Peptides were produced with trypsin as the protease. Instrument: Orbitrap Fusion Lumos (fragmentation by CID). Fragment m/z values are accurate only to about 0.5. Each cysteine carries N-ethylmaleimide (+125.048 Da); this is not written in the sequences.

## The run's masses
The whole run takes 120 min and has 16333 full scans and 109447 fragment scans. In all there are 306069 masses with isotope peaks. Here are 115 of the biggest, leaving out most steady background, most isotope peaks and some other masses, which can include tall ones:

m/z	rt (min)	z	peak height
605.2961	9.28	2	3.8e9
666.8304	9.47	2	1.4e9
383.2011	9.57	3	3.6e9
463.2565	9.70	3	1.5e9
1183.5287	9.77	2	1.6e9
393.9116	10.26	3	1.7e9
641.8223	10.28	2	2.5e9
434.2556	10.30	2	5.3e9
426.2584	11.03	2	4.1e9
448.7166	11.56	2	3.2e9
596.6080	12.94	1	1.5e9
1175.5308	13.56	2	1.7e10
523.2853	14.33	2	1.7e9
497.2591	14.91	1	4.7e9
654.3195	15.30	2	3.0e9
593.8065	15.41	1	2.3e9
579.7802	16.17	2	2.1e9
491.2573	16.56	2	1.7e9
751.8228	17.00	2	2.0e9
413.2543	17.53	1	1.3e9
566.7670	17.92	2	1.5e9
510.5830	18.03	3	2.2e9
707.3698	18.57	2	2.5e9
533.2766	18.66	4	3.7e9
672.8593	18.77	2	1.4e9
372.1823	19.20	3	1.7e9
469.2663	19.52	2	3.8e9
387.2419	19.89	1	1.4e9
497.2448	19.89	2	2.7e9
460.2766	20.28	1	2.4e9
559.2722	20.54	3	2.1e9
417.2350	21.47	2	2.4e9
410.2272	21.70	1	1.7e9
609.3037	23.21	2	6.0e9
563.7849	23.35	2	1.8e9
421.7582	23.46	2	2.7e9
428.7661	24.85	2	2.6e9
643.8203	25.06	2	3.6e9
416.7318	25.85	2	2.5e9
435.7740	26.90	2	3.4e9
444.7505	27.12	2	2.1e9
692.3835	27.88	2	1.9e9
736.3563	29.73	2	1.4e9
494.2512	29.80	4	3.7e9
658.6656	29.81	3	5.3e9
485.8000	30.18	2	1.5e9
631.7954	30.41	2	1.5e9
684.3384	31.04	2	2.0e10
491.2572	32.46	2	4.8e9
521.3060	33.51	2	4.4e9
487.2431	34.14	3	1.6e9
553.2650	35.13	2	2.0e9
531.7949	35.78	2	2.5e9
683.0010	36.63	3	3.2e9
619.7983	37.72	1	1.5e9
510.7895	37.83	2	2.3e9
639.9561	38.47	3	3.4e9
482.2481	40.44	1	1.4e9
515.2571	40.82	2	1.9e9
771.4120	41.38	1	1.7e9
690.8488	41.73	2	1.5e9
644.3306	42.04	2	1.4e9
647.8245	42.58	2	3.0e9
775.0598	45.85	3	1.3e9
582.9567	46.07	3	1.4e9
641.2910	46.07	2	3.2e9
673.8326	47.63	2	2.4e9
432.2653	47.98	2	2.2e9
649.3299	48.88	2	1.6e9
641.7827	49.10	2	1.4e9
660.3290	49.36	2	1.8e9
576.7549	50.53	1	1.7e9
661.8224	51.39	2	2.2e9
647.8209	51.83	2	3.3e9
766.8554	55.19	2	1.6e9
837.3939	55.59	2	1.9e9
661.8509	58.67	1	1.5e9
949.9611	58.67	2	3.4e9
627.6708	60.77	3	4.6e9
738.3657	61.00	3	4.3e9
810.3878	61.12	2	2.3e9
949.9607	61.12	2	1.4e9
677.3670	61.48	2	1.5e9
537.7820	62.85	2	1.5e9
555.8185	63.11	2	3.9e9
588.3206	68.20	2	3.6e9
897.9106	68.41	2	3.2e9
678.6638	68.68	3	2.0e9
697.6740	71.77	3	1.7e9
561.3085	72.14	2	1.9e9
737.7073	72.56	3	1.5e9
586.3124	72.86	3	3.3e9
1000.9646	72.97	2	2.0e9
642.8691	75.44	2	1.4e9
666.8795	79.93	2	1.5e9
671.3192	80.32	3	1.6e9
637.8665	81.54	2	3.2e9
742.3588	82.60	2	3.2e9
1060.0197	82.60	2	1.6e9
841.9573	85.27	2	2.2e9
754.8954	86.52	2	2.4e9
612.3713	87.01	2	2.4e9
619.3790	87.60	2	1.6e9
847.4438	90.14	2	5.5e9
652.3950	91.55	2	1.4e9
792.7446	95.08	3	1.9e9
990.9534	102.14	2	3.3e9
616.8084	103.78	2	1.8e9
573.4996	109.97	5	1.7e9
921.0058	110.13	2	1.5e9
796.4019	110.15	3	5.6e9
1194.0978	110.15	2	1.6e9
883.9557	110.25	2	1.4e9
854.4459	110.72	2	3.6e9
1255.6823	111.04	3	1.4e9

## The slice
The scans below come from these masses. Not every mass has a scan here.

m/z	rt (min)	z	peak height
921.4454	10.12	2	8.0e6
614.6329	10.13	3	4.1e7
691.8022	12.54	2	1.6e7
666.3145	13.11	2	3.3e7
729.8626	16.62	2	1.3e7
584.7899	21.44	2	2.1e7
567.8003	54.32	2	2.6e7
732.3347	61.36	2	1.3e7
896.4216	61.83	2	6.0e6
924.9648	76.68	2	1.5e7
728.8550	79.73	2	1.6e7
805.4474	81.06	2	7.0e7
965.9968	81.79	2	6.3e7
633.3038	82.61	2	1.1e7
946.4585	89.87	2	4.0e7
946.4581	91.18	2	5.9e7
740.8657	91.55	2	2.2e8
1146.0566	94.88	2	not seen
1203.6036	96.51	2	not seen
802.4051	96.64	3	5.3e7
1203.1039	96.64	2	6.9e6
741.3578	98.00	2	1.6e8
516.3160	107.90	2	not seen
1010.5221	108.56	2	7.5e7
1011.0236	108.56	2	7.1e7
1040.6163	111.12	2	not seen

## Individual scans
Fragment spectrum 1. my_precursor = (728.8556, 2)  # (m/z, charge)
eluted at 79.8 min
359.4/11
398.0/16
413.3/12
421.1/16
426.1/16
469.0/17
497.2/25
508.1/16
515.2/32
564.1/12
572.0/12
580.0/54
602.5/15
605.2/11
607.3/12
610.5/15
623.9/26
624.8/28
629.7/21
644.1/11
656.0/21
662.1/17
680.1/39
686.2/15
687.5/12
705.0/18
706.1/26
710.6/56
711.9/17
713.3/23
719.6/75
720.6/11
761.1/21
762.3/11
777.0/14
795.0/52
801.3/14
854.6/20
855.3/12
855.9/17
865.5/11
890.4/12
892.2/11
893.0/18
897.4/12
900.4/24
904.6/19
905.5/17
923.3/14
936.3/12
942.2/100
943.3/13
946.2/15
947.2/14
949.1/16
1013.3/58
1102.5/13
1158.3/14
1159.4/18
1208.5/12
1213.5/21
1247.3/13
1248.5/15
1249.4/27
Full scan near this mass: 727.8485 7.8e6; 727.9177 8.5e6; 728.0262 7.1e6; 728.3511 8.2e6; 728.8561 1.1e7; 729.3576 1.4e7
Assignments: 421.1 y3 +FVR; 508.1 y4 +S; 680.1 y6 +GD; 795.0 y7 +D; 398.0 y7++; 942.2 y8 +F; 1013.3 y9 +A; 1213.5 y11 +SL; 607.3 y11++; 515.2 b6; 662.1 b7 +F; 949.1 b10 +DGD; 426.1 b5-H2O; 497.2 b6-H2O; 644.1 b7-H2O; 719.6 parent-H2O++; 943.3 y8 iso1
Sequence: SGVSLAFDGDSFVR, probability 99%

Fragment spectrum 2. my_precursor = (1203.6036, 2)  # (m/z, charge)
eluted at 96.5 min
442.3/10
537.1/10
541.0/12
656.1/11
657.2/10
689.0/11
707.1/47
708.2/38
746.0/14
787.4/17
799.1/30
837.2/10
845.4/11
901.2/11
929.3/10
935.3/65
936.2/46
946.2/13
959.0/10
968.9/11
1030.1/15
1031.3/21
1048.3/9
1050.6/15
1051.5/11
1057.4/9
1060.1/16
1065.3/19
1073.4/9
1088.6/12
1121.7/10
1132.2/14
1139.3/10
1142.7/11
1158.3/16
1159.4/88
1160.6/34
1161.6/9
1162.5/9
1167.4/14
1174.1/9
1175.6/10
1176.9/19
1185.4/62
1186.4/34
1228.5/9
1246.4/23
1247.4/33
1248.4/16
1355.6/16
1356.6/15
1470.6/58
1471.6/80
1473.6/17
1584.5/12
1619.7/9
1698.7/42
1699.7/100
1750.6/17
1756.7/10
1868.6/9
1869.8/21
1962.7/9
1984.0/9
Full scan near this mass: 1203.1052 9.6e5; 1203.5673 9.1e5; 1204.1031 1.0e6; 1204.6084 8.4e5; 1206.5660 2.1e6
Assignments: 537.1 y4; 707.1 y6 +GL; 935.3 y8 +LD; 1050.6 y9 +D; 1246.4 y11 +PV; 1619.7 y14 +N(+0.98)EE; 1750.6 y15 +M; 1962.7 y17 +IV; 656.1 b6; 787.4 b7 +M; 1031.3 b9 +N(+0.98)E; 1471.6 b13; 1584.5 b14 +L; 1699.7 b15 +D; 1756.7 b16 +G; 1869.8 b17 +L; 1984.0 b18 +N; 1228.5 y11-H2O; 936.2 y8 iso1; 1051.5 y9 iso1
Sequence: SRAEIVMN(+0.98)EEPVDLDGLNYLK, probability 55%; or SRAEIVMNEEPVDLDGLNYLK with an M+1 precursor, probability 35%

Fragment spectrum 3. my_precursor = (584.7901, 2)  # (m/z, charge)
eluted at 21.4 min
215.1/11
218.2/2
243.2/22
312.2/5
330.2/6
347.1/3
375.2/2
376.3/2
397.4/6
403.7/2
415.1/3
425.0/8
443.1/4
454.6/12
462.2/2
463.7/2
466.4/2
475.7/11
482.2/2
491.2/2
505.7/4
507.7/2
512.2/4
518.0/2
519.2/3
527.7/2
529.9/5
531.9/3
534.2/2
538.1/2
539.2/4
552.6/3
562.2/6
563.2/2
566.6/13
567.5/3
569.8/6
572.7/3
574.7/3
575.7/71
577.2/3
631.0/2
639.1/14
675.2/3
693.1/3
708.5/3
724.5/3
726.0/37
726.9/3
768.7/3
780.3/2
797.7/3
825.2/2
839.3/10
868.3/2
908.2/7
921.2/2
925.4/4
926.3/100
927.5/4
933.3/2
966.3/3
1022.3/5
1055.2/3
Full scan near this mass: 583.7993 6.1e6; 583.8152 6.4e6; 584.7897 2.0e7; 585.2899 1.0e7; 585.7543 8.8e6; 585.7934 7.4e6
Assignments: 218.2 y2 +AK; 347.1 y3 +E; 639.1 y5 +YE; 726.0 y6 +S; 839.3 y7 +L; 926.3 y8 +S; 1055.2 y9 +E; 243.2 b2 +LE; 443.1 b4 +SL; 693.1 b6 +SY; 1022.3 b9 +EEA; 908.2 y8-H2O; 454.6 y8-H2O++; 425.0 b4-H2O; 512.2 b5-H2O; 675.2 b6-H2O; 933.3 b8-H2O; 215.1 a2; 415.1 a4; 575.7 parent-H2O++; 726.9 y6 iso1; 927.5 y8 iso1
Sequence: LESLSYEEAK, probability 99%

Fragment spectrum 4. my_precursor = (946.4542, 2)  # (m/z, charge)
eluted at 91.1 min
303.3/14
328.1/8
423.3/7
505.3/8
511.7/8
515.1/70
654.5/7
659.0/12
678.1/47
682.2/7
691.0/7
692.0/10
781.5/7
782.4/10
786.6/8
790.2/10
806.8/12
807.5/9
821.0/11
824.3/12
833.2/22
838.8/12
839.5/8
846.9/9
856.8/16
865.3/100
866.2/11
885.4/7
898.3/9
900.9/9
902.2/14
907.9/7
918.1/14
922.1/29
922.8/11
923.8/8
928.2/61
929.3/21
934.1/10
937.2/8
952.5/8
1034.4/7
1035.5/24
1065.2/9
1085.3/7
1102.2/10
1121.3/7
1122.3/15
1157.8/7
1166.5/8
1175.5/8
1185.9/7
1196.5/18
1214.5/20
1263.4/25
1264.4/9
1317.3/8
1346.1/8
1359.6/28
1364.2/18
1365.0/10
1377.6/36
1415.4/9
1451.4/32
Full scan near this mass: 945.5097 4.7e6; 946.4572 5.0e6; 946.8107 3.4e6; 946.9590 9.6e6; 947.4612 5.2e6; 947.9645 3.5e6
Assignments: 303.3 y2 +QR; 515.1 y4 +PD; 678.1 y5 +Y; 922.1 y7 +DE; 1035.5 y8 +I; 1263.4 y9 +C; 1451.4 y11 +ST; 328.1 b3 +IIT; 1085.3 b9; 1214.5 b10 +E; 1377.6 b11 +Y; 790.2 y6-NH3; 423.3 b4-H2O; 839.5 b7-H2O; 952.5 b8-H2O; 1196.5 b10-H2O; 1359.6 b11-H2O; 1264.4 y9 iso1
Sequence: IITLSTCIDEYPDQR, probability 99%

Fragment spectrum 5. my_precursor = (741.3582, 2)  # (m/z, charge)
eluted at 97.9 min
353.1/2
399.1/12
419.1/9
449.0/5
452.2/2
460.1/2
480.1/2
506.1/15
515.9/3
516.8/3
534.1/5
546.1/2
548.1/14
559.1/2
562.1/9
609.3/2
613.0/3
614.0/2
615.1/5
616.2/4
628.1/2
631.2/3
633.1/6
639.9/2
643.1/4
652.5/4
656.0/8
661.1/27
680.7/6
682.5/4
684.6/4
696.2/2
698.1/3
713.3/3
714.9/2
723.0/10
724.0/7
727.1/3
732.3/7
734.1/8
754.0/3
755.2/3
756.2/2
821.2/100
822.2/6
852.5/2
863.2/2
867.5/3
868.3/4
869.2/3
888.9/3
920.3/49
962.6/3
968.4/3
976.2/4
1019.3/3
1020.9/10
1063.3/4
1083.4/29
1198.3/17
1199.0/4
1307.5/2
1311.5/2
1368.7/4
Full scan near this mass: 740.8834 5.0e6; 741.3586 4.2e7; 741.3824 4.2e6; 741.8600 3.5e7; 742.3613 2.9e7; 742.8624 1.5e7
Assignments: 419.1 y3 +PFR; 506.1 y4 +S; 734.1 y5 +C; 821.2 y6 +S; 920.3 y7 +V; 1083.4 y8 +Y; 1198.3 y9 +N(+0.98); 1311.5 y10 +L; 656.0 y10++; 399.1 b4; 562.1 b5 +Y; 661.1 b6 +V; 976.2 b8 +SC; 1063.3 b9 +S; 1307.5 b11 +PF; 643.1 b6-H2O; 534.1 a5; 822.2 y6 iso1
Sequence: IGLN(+0.98)YVSCSPFR, probability 99%

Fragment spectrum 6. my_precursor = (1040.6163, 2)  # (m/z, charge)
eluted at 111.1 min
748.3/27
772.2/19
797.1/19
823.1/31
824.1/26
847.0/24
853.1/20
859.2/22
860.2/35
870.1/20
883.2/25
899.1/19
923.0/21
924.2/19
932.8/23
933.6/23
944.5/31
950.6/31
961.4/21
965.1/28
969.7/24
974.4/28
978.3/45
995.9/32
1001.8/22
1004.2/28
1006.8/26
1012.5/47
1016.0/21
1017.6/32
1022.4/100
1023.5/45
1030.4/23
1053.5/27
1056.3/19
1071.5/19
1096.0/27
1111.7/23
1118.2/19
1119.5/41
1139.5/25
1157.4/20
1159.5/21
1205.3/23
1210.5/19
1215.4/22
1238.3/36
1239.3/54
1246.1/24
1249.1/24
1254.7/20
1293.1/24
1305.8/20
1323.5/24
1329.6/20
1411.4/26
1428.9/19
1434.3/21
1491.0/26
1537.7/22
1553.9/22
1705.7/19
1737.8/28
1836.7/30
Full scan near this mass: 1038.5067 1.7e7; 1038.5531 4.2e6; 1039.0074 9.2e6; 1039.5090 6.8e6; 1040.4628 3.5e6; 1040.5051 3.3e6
Assignments: 899.1 y9; 1012.5 y10 +I; 1111.7 y11 +V; 1210.5 y12 +V; 1323.5 y13 +L; 1537.7 y15 +VD; 870.1 b9; 1737.8 b18; 1836.7 b19 or y19-NH3
Sequence: LITSGAVDLVVIDSVAALVPK, probability 65%

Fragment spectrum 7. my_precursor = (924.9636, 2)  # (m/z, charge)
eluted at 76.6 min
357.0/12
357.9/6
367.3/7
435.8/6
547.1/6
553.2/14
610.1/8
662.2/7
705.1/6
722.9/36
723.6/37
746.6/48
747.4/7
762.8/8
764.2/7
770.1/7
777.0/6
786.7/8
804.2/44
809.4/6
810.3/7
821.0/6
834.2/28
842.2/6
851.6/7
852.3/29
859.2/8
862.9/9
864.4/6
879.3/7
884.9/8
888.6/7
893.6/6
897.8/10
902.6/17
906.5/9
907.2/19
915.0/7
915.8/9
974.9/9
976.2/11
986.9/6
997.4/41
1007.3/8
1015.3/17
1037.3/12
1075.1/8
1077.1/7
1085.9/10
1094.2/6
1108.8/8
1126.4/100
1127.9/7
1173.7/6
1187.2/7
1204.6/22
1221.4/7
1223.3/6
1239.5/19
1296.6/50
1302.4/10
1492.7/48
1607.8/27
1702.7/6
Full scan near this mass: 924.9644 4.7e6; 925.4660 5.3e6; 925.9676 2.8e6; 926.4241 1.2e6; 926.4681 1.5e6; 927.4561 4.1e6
Assignments: 547.1 y5; 662.2 y6 +D; 834.2 y8 +GD; 997.4 y9 +Y; 1126.4 y10 +E; 1239.5 y11 +I; 1296.6 y12 +G; 1492.7 y14 +PV; 746.6 y14++; 1607.8 y15 +D; 804.2 y15++; 357.0 b3 +IQD; 553.2 b5 +PV; 610.1 b6 +G; 723.6 b7 +I; 852.3 b8 +E; 1015.3 b9 +Y; 1302.4 b12 +GDD; 1702.7 b16; 1221.4 y11-H2O; 705.1 b7-H2O; 915.8 parent-H2O++
Sequence: IQDPVGIEYGDDSLTVK, probability 99%

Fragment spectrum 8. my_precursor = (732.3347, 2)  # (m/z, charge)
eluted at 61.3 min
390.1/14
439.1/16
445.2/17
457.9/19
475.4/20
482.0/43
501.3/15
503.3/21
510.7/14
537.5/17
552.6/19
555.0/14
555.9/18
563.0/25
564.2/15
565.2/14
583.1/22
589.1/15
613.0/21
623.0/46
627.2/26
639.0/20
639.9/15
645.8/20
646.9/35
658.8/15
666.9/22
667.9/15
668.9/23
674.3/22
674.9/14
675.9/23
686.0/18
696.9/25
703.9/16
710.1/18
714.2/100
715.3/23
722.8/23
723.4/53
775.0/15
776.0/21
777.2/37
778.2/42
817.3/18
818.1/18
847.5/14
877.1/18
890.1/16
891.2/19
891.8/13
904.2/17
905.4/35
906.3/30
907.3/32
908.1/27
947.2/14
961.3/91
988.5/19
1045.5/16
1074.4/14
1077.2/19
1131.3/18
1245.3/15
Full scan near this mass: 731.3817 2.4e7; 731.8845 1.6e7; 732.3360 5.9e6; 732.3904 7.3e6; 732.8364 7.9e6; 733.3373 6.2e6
Assignments: 482.0 y4; 613.0 y5 +M; 847.5 y7 +SF; 961.3 y8 +N; 1074.4 y9 +I; 1131.3 y10 +G; 1245.3 y11 +N; 623.0 y11++; 658.8 y12++ +A; 390.1 b4; 503.3 b5 +I; 723.4 parent-H2O++
Sequence: FANGINSFMYDGK, probability 99%

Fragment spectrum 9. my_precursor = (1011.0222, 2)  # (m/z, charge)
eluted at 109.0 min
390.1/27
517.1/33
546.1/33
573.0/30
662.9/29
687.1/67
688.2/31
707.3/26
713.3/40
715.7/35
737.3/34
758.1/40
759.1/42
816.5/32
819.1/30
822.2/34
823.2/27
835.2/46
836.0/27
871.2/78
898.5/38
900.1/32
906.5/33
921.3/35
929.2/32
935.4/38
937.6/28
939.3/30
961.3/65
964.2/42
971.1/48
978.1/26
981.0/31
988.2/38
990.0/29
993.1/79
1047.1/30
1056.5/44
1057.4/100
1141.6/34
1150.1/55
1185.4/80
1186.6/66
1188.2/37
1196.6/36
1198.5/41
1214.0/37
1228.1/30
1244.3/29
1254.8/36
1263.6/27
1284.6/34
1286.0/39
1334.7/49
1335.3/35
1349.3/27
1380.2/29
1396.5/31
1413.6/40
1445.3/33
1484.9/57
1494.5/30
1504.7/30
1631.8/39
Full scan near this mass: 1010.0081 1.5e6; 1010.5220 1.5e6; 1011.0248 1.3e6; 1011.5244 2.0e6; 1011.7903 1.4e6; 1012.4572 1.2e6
Assignments: 517.1 y4; 687.1 y6 +GI; 758.1 y7 +A; 871.2 y8 +L; 1057.4 y10 +GQ(+0.98); 1413.6 y13 +QVE; 707.3 y13++; 1484.9 y14 +A; 1631.8 y15 +F; 816.5 y15++; 390.1 b3 +YPE; 835.2 b7; 964.2 b8 +E; 1263.6 b11 +GQ(+0.98)L; 1504.7 b14 +AGI; 688.2 y6 iso1; 836.0 b7 iso1
Sequence: YPEFAQVEGQ(+0.98)LAGIEQLK, probability 60%; or YPEFAQ(+0.98)VEGQLAGIEQLK, probability 30%

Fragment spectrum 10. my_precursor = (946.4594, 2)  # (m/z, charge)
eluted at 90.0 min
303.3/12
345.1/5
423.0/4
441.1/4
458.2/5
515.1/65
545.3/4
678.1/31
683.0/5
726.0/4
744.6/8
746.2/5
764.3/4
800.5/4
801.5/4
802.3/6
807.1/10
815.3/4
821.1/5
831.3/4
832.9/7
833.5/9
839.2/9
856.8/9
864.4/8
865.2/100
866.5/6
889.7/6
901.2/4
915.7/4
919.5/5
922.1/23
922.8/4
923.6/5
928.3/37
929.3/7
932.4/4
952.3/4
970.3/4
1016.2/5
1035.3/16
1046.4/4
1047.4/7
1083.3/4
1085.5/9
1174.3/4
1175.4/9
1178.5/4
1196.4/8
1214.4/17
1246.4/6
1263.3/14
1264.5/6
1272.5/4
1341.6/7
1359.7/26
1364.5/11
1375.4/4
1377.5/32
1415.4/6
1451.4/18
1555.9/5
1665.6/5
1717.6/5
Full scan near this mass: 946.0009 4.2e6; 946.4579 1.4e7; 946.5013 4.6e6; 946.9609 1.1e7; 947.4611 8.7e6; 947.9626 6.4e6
The same precursor as scan 4. Shared peaks include that scan's b10, b11, y4, y5, y7, y8, y9 and y11.
Assignments: 515.1 y4; 678.1 y5 +Y; 807.1 y6 +E; 922.1 y7 +D; 1035.3 y8 +I; 1263.3 y9 +C; 1364.5 y10 +T; 1451.4 y11 +S; 1665.6 y13 +TL; 833.5 y13++; 889.7 y14++ +I; 441.1 b4; 970.3 b8; 1085.5 b9 +D; 1214.4 b10 +E; 1377.5 b11 +Y; 1717.6 b14 +PDQ; 1246.4 y9-NH3; 423.0 b4-H2O; 839.2 b7-H2O; 952.3 b8-H2O; 1196.4 b10-H2O; 1264.5 y9 iso1
Sequence: IITLSTCIDEYPDQR, probability 99%

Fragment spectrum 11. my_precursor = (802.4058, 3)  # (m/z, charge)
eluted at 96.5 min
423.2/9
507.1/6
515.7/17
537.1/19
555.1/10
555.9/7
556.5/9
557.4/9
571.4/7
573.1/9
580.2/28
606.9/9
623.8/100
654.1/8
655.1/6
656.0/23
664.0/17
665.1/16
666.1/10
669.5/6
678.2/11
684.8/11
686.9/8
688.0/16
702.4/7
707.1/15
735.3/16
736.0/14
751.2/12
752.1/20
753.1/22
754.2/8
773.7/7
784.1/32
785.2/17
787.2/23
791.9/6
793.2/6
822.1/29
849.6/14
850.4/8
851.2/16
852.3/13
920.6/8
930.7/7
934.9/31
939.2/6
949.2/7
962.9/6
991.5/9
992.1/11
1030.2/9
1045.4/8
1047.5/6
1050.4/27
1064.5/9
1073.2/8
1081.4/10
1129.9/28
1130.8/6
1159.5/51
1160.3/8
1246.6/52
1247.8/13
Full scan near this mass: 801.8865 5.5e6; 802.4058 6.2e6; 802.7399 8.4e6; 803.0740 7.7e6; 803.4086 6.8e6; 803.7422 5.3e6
Assignments: 423.2 y3 +YLK; 537.1 y4 +N; 707.1 y6 +GL; 1050.4 y9 +DLD; 1246.6 y11 +PV; 623.8 y11++; 753.1 y13++ +EE; 1081.4 y19++; 656.0 b6; 787.2 b7 +M; 1030.2 b9 +NE; 515.7 b9++; 580.2 b10++ +E; 678.2 b12++ +PV; 736.0 b13++ +D; 849.6 b15++ +LD; 934.9 b17++ +GL; 992.1 b18++ +N; 1129.9 b20++ +YL; 1064.5 b19-H2O++; 1159.5 y20++ or b10; 1247.8 y11 iso1
Sequence: SRAEIVMNEEPVDLDGLNYLK, probability 99%

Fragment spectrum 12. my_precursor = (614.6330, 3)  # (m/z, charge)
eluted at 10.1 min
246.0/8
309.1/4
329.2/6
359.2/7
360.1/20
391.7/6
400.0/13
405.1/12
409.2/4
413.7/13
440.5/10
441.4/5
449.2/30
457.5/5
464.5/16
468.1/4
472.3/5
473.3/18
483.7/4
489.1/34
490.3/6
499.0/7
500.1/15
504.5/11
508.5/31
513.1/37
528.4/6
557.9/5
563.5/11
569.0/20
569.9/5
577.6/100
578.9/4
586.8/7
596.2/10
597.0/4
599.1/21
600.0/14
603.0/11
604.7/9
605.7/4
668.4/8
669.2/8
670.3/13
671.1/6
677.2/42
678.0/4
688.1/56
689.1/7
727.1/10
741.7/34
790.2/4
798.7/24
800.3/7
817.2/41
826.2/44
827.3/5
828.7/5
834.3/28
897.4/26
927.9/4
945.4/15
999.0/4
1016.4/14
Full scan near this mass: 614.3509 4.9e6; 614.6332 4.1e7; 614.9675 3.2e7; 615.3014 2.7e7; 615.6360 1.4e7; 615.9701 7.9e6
Assignments: 246.0 y2 +AR; 360.1 y3 +N; 489.1 y4 +E; 309.1 y5++ +Q; 688.1 y6 +A; 817.2 y7 +E; 409.2 y7++; 945.4 y8 +Q; 473.3 y8++; 1016.4 y9 +A; 508.5 y9++; 586.8 y11++ +GV; 670.3 b6; 727.1 b7 +G; 826.2 b8 +V; 413.7 b8++; 897.4 b9 +A; 449.2 b9++; 513.1 b10++ +Q; 577.6 b11++ +E; 677.2 b13++ +AQ; 741.7 b14++ +E; 798.7 b15++ +N; 834.3 b16++ +A; 800.3 y7-NH3; 405.1 b8-NH3++ or b8-H2O++; 604.7 b12-NH3++ or b12-H2O++; 671.1 b6 iso1; 689.1 y6 iso1; 827.3 b8 iso1
Sequence: NADRNVGVAQEAQENAR, probability 99%

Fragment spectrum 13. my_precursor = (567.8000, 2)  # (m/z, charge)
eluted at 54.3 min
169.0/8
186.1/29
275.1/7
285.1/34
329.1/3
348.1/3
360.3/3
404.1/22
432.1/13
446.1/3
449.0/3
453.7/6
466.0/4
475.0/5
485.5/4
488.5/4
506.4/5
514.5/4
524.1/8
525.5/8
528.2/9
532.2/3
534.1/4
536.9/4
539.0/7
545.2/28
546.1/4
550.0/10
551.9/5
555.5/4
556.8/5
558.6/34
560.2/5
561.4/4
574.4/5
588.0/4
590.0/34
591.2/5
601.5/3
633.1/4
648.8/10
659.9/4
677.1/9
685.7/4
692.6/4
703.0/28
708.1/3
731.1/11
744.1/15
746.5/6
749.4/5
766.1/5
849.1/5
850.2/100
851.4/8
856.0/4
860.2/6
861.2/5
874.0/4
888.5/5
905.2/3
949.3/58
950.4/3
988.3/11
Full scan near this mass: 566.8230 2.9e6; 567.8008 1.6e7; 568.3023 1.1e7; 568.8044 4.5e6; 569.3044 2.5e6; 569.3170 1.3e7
Assignments: 275.1 y3 +GAK; 590.0 y5 +WE; 703.0 y6 +L; 850.2 y7 +F; 949.3 y8 +V; 186.1 b2 +GQ; 285.1 b3 +V; 432.1 b4 +F; 545.2 b5 +L; 731.1 b6 +W; 860.2 b7 +E; 988.3 b9 +GA; 169.0 b2-NH3; 528.2 b5-NH3; 404.1 y4 or a4; 558.6 parent-H2O++; 546.1 b5 iso1; 591.2 y5 iso1; 851.4 y7 iso1; 950.4 y8 iso1
Sequence: GQVFLWEGAK, probability 99%

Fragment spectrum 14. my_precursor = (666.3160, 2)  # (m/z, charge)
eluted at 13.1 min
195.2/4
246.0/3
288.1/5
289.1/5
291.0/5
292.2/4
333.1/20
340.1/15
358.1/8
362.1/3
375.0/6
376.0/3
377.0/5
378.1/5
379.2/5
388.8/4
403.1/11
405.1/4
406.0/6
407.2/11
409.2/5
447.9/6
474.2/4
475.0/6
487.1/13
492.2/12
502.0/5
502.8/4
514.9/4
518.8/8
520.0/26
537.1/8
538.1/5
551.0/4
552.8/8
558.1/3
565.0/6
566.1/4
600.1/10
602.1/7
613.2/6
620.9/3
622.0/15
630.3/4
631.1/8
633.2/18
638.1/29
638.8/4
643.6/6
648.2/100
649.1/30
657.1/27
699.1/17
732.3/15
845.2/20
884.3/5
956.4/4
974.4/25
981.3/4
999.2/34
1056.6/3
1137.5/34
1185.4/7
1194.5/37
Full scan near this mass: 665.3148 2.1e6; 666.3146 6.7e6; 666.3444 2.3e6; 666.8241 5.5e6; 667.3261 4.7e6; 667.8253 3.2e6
Assignments: 333.1 y3 +GEK; 633.2 y6 +NAD; 732.3 y7 +V; 845.2 y8 +L; 974.4 y9 +E; 1137.5 y10 +Y; 1194.5 y11 +G; 358.1 b3 +HGY; 487.1 b4 +E; 600.1 b5 +L; 407.2 b7++ +VN; 884.3 b8 +A; 999.2 b9 +D; 1185.4 b11 +GE; 956.4 y9-H2O; 340.1 b3-H2O; 981.3 b9-H2O; 657.1 parent-H2O++
Sequence: HGYELVNADGEK, probability 99%

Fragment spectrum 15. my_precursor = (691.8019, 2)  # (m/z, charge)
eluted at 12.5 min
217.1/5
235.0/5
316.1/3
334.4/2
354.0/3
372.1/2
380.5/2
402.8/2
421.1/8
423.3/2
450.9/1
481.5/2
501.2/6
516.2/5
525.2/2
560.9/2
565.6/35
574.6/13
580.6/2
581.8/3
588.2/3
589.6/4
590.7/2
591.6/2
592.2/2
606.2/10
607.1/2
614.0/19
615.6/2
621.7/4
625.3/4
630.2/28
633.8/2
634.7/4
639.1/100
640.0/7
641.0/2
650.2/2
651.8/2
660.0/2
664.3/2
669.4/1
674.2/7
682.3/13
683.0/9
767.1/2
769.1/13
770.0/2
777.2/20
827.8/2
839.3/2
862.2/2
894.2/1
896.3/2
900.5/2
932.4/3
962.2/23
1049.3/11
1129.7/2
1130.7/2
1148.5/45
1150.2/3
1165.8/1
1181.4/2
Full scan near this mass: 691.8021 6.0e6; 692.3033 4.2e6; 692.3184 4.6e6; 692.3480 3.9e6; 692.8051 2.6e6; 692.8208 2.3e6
Assignments: 235.0 y2 +ES; 421.1 y4 +SV; 606.2 y6 +GQ; 769.1 y7 +Y; 932.4 y8 +Y; 777.2 b7; 962.2 b9 +GQ; 1049.3 b10 +S; 1148.5 b11 +V; 574.6 b11++; 639.1 b12++ +E; 217.1 y2-H2O; 316.1 y3-H2O; 588.2 y6-H2O; 565.6 b11-H2O++; 630.2 b12-H2O++; 683.0 parent-H2O++; 607.1 y6 iso1; 770.0 y7 iso1
Sequence: HGANAYYGQSVES, probability 99%

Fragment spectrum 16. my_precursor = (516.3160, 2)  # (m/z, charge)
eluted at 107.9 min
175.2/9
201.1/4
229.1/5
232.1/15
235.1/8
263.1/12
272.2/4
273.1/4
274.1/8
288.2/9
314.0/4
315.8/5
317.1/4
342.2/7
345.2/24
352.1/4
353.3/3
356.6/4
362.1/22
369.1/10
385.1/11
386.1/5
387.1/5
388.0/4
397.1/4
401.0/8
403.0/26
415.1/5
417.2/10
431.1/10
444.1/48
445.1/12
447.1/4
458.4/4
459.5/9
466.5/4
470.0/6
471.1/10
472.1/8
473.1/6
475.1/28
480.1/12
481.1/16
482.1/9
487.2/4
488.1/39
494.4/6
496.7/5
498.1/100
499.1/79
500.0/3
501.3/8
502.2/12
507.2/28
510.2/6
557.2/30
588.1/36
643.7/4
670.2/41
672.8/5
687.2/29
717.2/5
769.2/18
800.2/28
Assignments: 175.2 y1 +R; 232.1 y2 +G; 345.2 y3 +I; 444.1 y4 +V; 557.2 y5 +L; 670.2 y6 +L; 769.2 y7 +V; 385.1 y7++; 263.1 b2 +DF; 362.1 b3 +V; 475.1 b4 +L; 588.1 b5 +L; 687.2 b6 +V; 800.2 b7 +I; 235.1 a2; 507.2 parent-H2O++; 445.1 y4 iso1
Sequence: DFVLLVIGR, probability 99%

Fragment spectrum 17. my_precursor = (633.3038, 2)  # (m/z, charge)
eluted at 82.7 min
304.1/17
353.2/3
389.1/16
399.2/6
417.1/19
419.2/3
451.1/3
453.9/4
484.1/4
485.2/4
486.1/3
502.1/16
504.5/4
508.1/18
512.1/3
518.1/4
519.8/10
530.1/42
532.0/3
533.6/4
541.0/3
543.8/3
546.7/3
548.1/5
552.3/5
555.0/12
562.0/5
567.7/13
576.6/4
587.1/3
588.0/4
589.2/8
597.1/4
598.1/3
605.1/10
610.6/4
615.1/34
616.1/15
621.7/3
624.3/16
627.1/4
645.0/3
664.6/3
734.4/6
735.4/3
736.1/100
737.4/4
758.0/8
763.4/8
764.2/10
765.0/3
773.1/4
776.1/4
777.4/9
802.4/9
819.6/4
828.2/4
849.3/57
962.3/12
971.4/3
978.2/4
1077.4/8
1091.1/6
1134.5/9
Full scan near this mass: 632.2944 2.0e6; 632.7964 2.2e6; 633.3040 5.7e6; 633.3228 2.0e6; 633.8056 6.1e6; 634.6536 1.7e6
Assignments: 451.1 y3 +YIR; 508.1 y4 +G; 736.1 y5 +C; 849.3 y6 +I; 962.3 y7 +L; 1077.4 y8 +D; 1134.5 y9 +G; 567.7 y9++; 304.1 b3 +MGD; 417.1 b4 +L; 530.1 b5 +I; 758.0 b6 +C; 978.2 b8 +GY; 399.2 b4-H2O; 512.1 b5-H2O; 389.1 a4; 502.1 a5; 624.3 parent-H2O++
Sequence: MGDLICGYIR, probability 99%

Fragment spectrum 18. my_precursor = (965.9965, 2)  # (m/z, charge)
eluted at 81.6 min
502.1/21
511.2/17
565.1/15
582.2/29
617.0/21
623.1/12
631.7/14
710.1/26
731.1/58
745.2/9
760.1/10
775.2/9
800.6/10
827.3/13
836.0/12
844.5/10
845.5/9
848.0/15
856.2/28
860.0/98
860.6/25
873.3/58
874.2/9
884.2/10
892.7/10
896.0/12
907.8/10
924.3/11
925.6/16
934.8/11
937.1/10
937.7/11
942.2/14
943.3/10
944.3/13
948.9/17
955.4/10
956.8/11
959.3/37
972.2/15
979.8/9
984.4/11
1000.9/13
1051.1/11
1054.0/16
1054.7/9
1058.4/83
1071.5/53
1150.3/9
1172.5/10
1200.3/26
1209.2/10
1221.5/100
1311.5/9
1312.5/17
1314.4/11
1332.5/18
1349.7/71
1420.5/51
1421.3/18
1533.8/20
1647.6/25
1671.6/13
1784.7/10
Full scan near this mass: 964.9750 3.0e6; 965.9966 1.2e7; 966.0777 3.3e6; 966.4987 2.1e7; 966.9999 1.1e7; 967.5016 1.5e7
Assignments: 502.1 y4; 617.0 y5 +D; 731.1 y6 +N; 860.0 y7 +E; 959.3 y8 +V; 1058.4 y9 +V; 1221.5 y10 +Y; 1349.7 y11 +Q; 1420.5 y12 +A; 1533.8 y13 +L; 1647.6 y14 +N; 511.2 b5; 582.2 b6 +A; 710.1 b7 +Q; 873.3 b8 +Y; 972.2 b9 +V; 1071.5 b10 +V; 1200.3 b11 +E; 1314.4 b12 +N; 1671.6 b15 +DNQ; 1784.7 b16 +I; 942.2 y8-NH3; 1332.5 y11-NH3; 565.1 b6-NH3; 856.2 b8-NH3; 955.4 b9-NH3; 956.8 parent-H2O++; 874.2 b8 iso1; 943.3 y8-NH3 iso1
Sequence: SPVNLAQYVVENDNQIK, probability 99%

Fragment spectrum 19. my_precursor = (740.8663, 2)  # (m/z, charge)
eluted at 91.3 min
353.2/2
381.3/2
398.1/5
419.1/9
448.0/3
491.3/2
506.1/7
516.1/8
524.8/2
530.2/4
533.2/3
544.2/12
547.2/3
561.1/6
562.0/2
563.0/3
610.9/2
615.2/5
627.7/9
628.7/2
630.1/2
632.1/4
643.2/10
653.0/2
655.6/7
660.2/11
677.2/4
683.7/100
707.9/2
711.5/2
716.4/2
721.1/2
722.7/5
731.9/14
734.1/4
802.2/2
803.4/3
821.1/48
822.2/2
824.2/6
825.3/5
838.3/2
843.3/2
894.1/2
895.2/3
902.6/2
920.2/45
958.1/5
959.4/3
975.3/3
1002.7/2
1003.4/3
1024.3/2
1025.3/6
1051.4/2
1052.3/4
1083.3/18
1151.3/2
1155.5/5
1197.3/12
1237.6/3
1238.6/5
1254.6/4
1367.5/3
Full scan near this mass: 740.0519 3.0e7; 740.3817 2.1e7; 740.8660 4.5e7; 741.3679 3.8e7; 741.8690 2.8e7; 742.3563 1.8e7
Compared with scan 5, this peptide measures about 0.98 Da lighter. Recurring here: that scan's y3, y4, y5, y6, y7 and y8.
Assignments: 419.1 y3 +PFR; 506.1 y4 +S; 734.1 y5 +C; 821.1 y6 +S; 920.2 y7 +V; 1083.3 y8 +Y; 1197.3 y9 +N; 1367.5 y11 +GL; 398.1 b4; 561.1 b5 +Y; 660.2 b6 +V; 975.3 b8 +SC; 544.2 b5-NH3; 643.2 b6-NH3; 533.2 a5; 731.9 parent-H2O++; 562.0 b5 iso1; 822.2 y6 iso1
Sequence: IGLNYVSCSPFR, probability 99%

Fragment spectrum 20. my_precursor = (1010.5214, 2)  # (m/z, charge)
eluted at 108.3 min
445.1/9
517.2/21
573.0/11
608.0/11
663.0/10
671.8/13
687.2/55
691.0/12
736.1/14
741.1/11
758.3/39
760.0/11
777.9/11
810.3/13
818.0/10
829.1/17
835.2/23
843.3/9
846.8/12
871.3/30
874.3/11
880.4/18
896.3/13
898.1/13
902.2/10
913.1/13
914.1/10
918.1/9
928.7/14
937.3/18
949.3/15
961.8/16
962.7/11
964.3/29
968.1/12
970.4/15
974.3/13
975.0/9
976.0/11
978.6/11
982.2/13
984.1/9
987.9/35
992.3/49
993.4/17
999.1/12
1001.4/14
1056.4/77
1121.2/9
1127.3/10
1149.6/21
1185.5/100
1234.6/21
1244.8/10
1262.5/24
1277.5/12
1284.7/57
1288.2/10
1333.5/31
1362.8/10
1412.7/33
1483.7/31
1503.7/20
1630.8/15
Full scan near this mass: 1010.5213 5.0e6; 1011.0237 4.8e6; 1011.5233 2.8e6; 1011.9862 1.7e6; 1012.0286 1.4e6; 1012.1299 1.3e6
Assignments: 517.2 y4; 687.2 y6 +GI; 758.3 y7 +A; 871.3 y8 +L; 1056.4 y10 +GQ; 1185.5 y11 +E; 1284.7 y12 +V; 1412.7 y13 +Q; 1483.7 y14 +A; 1630.8 y15 +F; 880.4 y16++ +E; 608.0 b5; 736.1 b6 +Q; 835.2 b7 +V; 964.3 b8 +E; 1262.5 b11 +GQL; 1333.5 b12 +A; 1503.7 b14 +GI; 1001.4 parent-H2O++
Sequence: YPEFAQVEGQLAGIEQLK, probability 99%

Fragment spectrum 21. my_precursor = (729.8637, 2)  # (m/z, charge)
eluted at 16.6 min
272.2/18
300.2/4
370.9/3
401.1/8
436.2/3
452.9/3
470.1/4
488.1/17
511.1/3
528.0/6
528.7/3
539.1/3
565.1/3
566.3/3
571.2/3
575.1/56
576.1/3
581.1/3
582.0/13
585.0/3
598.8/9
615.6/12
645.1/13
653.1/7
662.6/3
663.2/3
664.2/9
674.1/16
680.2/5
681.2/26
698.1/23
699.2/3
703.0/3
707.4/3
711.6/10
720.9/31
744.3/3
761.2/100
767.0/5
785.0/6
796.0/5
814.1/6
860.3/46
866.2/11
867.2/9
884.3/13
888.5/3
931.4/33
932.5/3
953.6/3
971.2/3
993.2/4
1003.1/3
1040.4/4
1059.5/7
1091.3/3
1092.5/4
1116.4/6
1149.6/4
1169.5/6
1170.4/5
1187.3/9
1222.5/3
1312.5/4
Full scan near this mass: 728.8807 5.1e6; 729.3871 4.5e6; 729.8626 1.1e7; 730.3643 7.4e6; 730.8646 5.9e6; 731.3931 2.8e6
Assignments: 272.2 y2 +PR; 401.1 y3 +E; 488.1 y4 +S; 575.1 y5 +S; 674.1 y6 +V; 761.2 y7 +S; 860.3 y8 +V; 931.4 y9 +A; 1059.5 y10 +Q; 1116.4 y11 +G; 615.6 y12++ +N; 528.0 b5; 598.8 b6 +A; 698.1 b7 +V; 785.0 b8 +S; 884.3 b9 +V; 971.2 b10 +S; 1187.3 b12 +SE; 470.1 y4-H2O; 744.3 y7-NH3; 664.2 y13-H2O++; 511.1 b5-NH3; 581.1 b6-H2O; 582.0 b6-NH3; 680.2 b7-H2O; 681.2 b7-NH3; 866.2 b9-H2O; 1040.4 b11-H2O; 1169.5 b12-H2O; 571.2 a6; 720.9 parent-H2O++; 576.1 y5 iso1; 699.2 b7 iso1; 932.5 y9 iso1
Sequence: LDNGQAVSVSSEPR, probability 99%

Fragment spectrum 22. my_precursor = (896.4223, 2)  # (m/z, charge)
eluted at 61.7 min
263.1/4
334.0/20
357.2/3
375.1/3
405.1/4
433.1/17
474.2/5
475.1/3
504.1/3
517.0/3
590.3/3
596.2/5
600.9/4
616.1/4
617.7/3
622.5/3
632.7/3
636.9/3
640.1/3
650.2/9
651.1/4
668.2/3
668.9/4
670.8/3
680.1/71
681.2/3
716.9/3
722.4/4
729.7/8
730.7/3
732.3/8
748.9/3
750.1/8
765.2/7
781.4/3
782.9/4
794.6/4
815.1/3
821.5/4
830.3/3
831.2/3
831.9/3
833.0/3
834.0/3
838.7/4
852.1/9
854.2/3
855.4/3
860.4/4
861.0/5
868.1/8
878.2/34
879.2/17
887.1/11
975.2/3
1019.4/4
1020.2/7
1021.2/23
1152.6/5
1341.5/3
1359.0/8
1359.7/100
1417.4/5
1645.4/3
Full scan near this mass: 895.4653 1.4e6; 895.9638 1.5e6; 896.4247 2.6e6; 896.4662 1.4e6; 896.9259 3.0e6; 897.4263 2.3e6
Assignments: 375.1 y3 +TVR; 474.2 y4 +V; 732.3 y6 +EE; 860.4 y7 +Q; 596.2 y10++ +DTD; 1359.7 y12 +PA; 680.1 y12++; 729.7 y13++ +V; 263.1 b2 +DF; 334.0 b3 +A; 433.1 b4 +V; 1417.4 b13; 357.2 y3-H2O; 1341.5 y12-H2O; 405.1 a4; 887.1 parent-H2O++
Sequence: DFAVPADTDQEEVTVR, probability 99%

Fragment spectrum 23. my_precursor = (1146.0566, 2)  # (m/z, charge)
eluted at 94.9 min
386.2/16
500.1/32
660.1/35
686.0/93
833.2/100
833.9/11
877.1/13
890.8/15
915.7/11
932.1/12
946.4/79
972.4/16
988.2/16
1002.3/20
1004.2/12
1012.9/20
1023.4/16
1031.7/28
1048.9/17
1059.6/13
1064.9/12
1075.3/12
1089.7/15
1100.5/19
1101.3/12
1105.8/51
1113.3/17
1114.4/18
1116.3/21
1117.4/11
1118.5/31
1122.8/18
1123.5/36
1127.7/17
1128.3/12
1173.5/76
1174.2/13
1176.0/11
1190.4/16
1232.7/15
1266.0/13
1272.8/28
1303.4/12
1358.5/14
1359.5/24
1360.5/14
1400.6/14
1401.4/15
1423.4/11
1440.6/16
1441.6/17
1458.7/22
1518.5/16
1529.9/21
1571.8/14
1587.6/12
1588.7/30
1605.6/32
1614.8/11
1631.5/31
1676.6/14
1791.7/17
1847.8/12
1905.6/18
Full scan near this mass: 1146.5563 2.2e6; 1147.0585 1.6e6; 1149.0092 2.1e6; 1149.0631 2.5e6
Assignments: 386.2 y3 +PNR; 500.1 y4 +N; 686.0 y6 +GE; 833.2 y7 +F; 946.4 y8 +L; 1059.6 y9 +L; 1173.5 y10 +N; 1272.8 y11 +V; 1400.6 y12 +Q; 1529.9 y13 +E; 1676.6 y14 +F; 1847.8 y17 +GGG; 1118.5 b11; 1232.7 b12 +N; 1458.7 b14 +LL; 1605.6 b15 +F; 1791.7 b17 +GE; 1905.6 b18 +N; 1002.3 b10-NH3; 1100.5 b11-H2O; 1440.6 b14-H2O; 1441.6 b14-NH3; 1587.6 b15-H2O; 1588.7 b15-NH3
Sequence: VETNGGGFEQVNLLFGENPNR, probability 99%

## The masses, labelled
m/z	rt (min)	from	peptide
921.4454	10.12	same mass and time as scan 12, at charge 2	NADRNVGVAQEAQENAR
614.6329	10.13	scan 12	NADRNVGVAQEAQENAR
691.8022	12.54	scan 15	HGANAYYGQSVES
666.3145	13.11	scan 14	HGYELVNADGEK
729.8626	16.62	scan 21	LDNGQAVSVSSEPR
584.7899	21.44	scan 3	LESLSYEEAK
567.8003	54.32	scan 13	GQVFLWEGAK
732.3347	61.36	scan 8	FANGINSFMYDGK
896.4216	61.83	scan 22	DFAVPADTDQEEVTVR
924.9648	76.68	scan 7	IQDPVGIEYGDDSLTVK
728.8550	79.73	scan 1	SGVSLAFDGDSFVR
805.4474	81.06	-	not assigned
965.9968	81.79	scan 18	SPVNLAQYVVENDNQIK
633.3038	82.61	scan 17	MGDLICGYIR
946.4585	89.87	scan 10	IITLSTCIDEYPDQR
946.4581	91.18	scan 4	IITLSTCIDEYPDQR
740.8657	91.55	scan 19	IGLNYVSCSPFR
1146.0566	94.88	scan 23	VETNGGGFEQVNLLFGENPNR
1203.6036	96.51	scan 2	SRAEIVMN(+0.98)EEPVDLDGLNYLK (uncertain)
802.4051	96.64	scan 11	SRAEIVMNEEPVDLDGLNYLK
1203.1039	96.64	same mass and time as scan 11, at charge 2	SRAEIVMNEEPVDLDGLNYLK
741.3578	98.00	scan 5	IGLN(+0.98)YVSCSPFR
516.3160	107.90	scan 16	DFVLLVIGR
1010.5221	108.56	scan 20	YPEFAQVEGQLAGIEQLK
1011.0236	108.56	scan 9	YPEFAQVEGQ(+0.98)LAGIEQLK (uncertain)
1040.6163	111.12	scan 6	LITSGAVDLVVIDSVAALVPK (uncertain)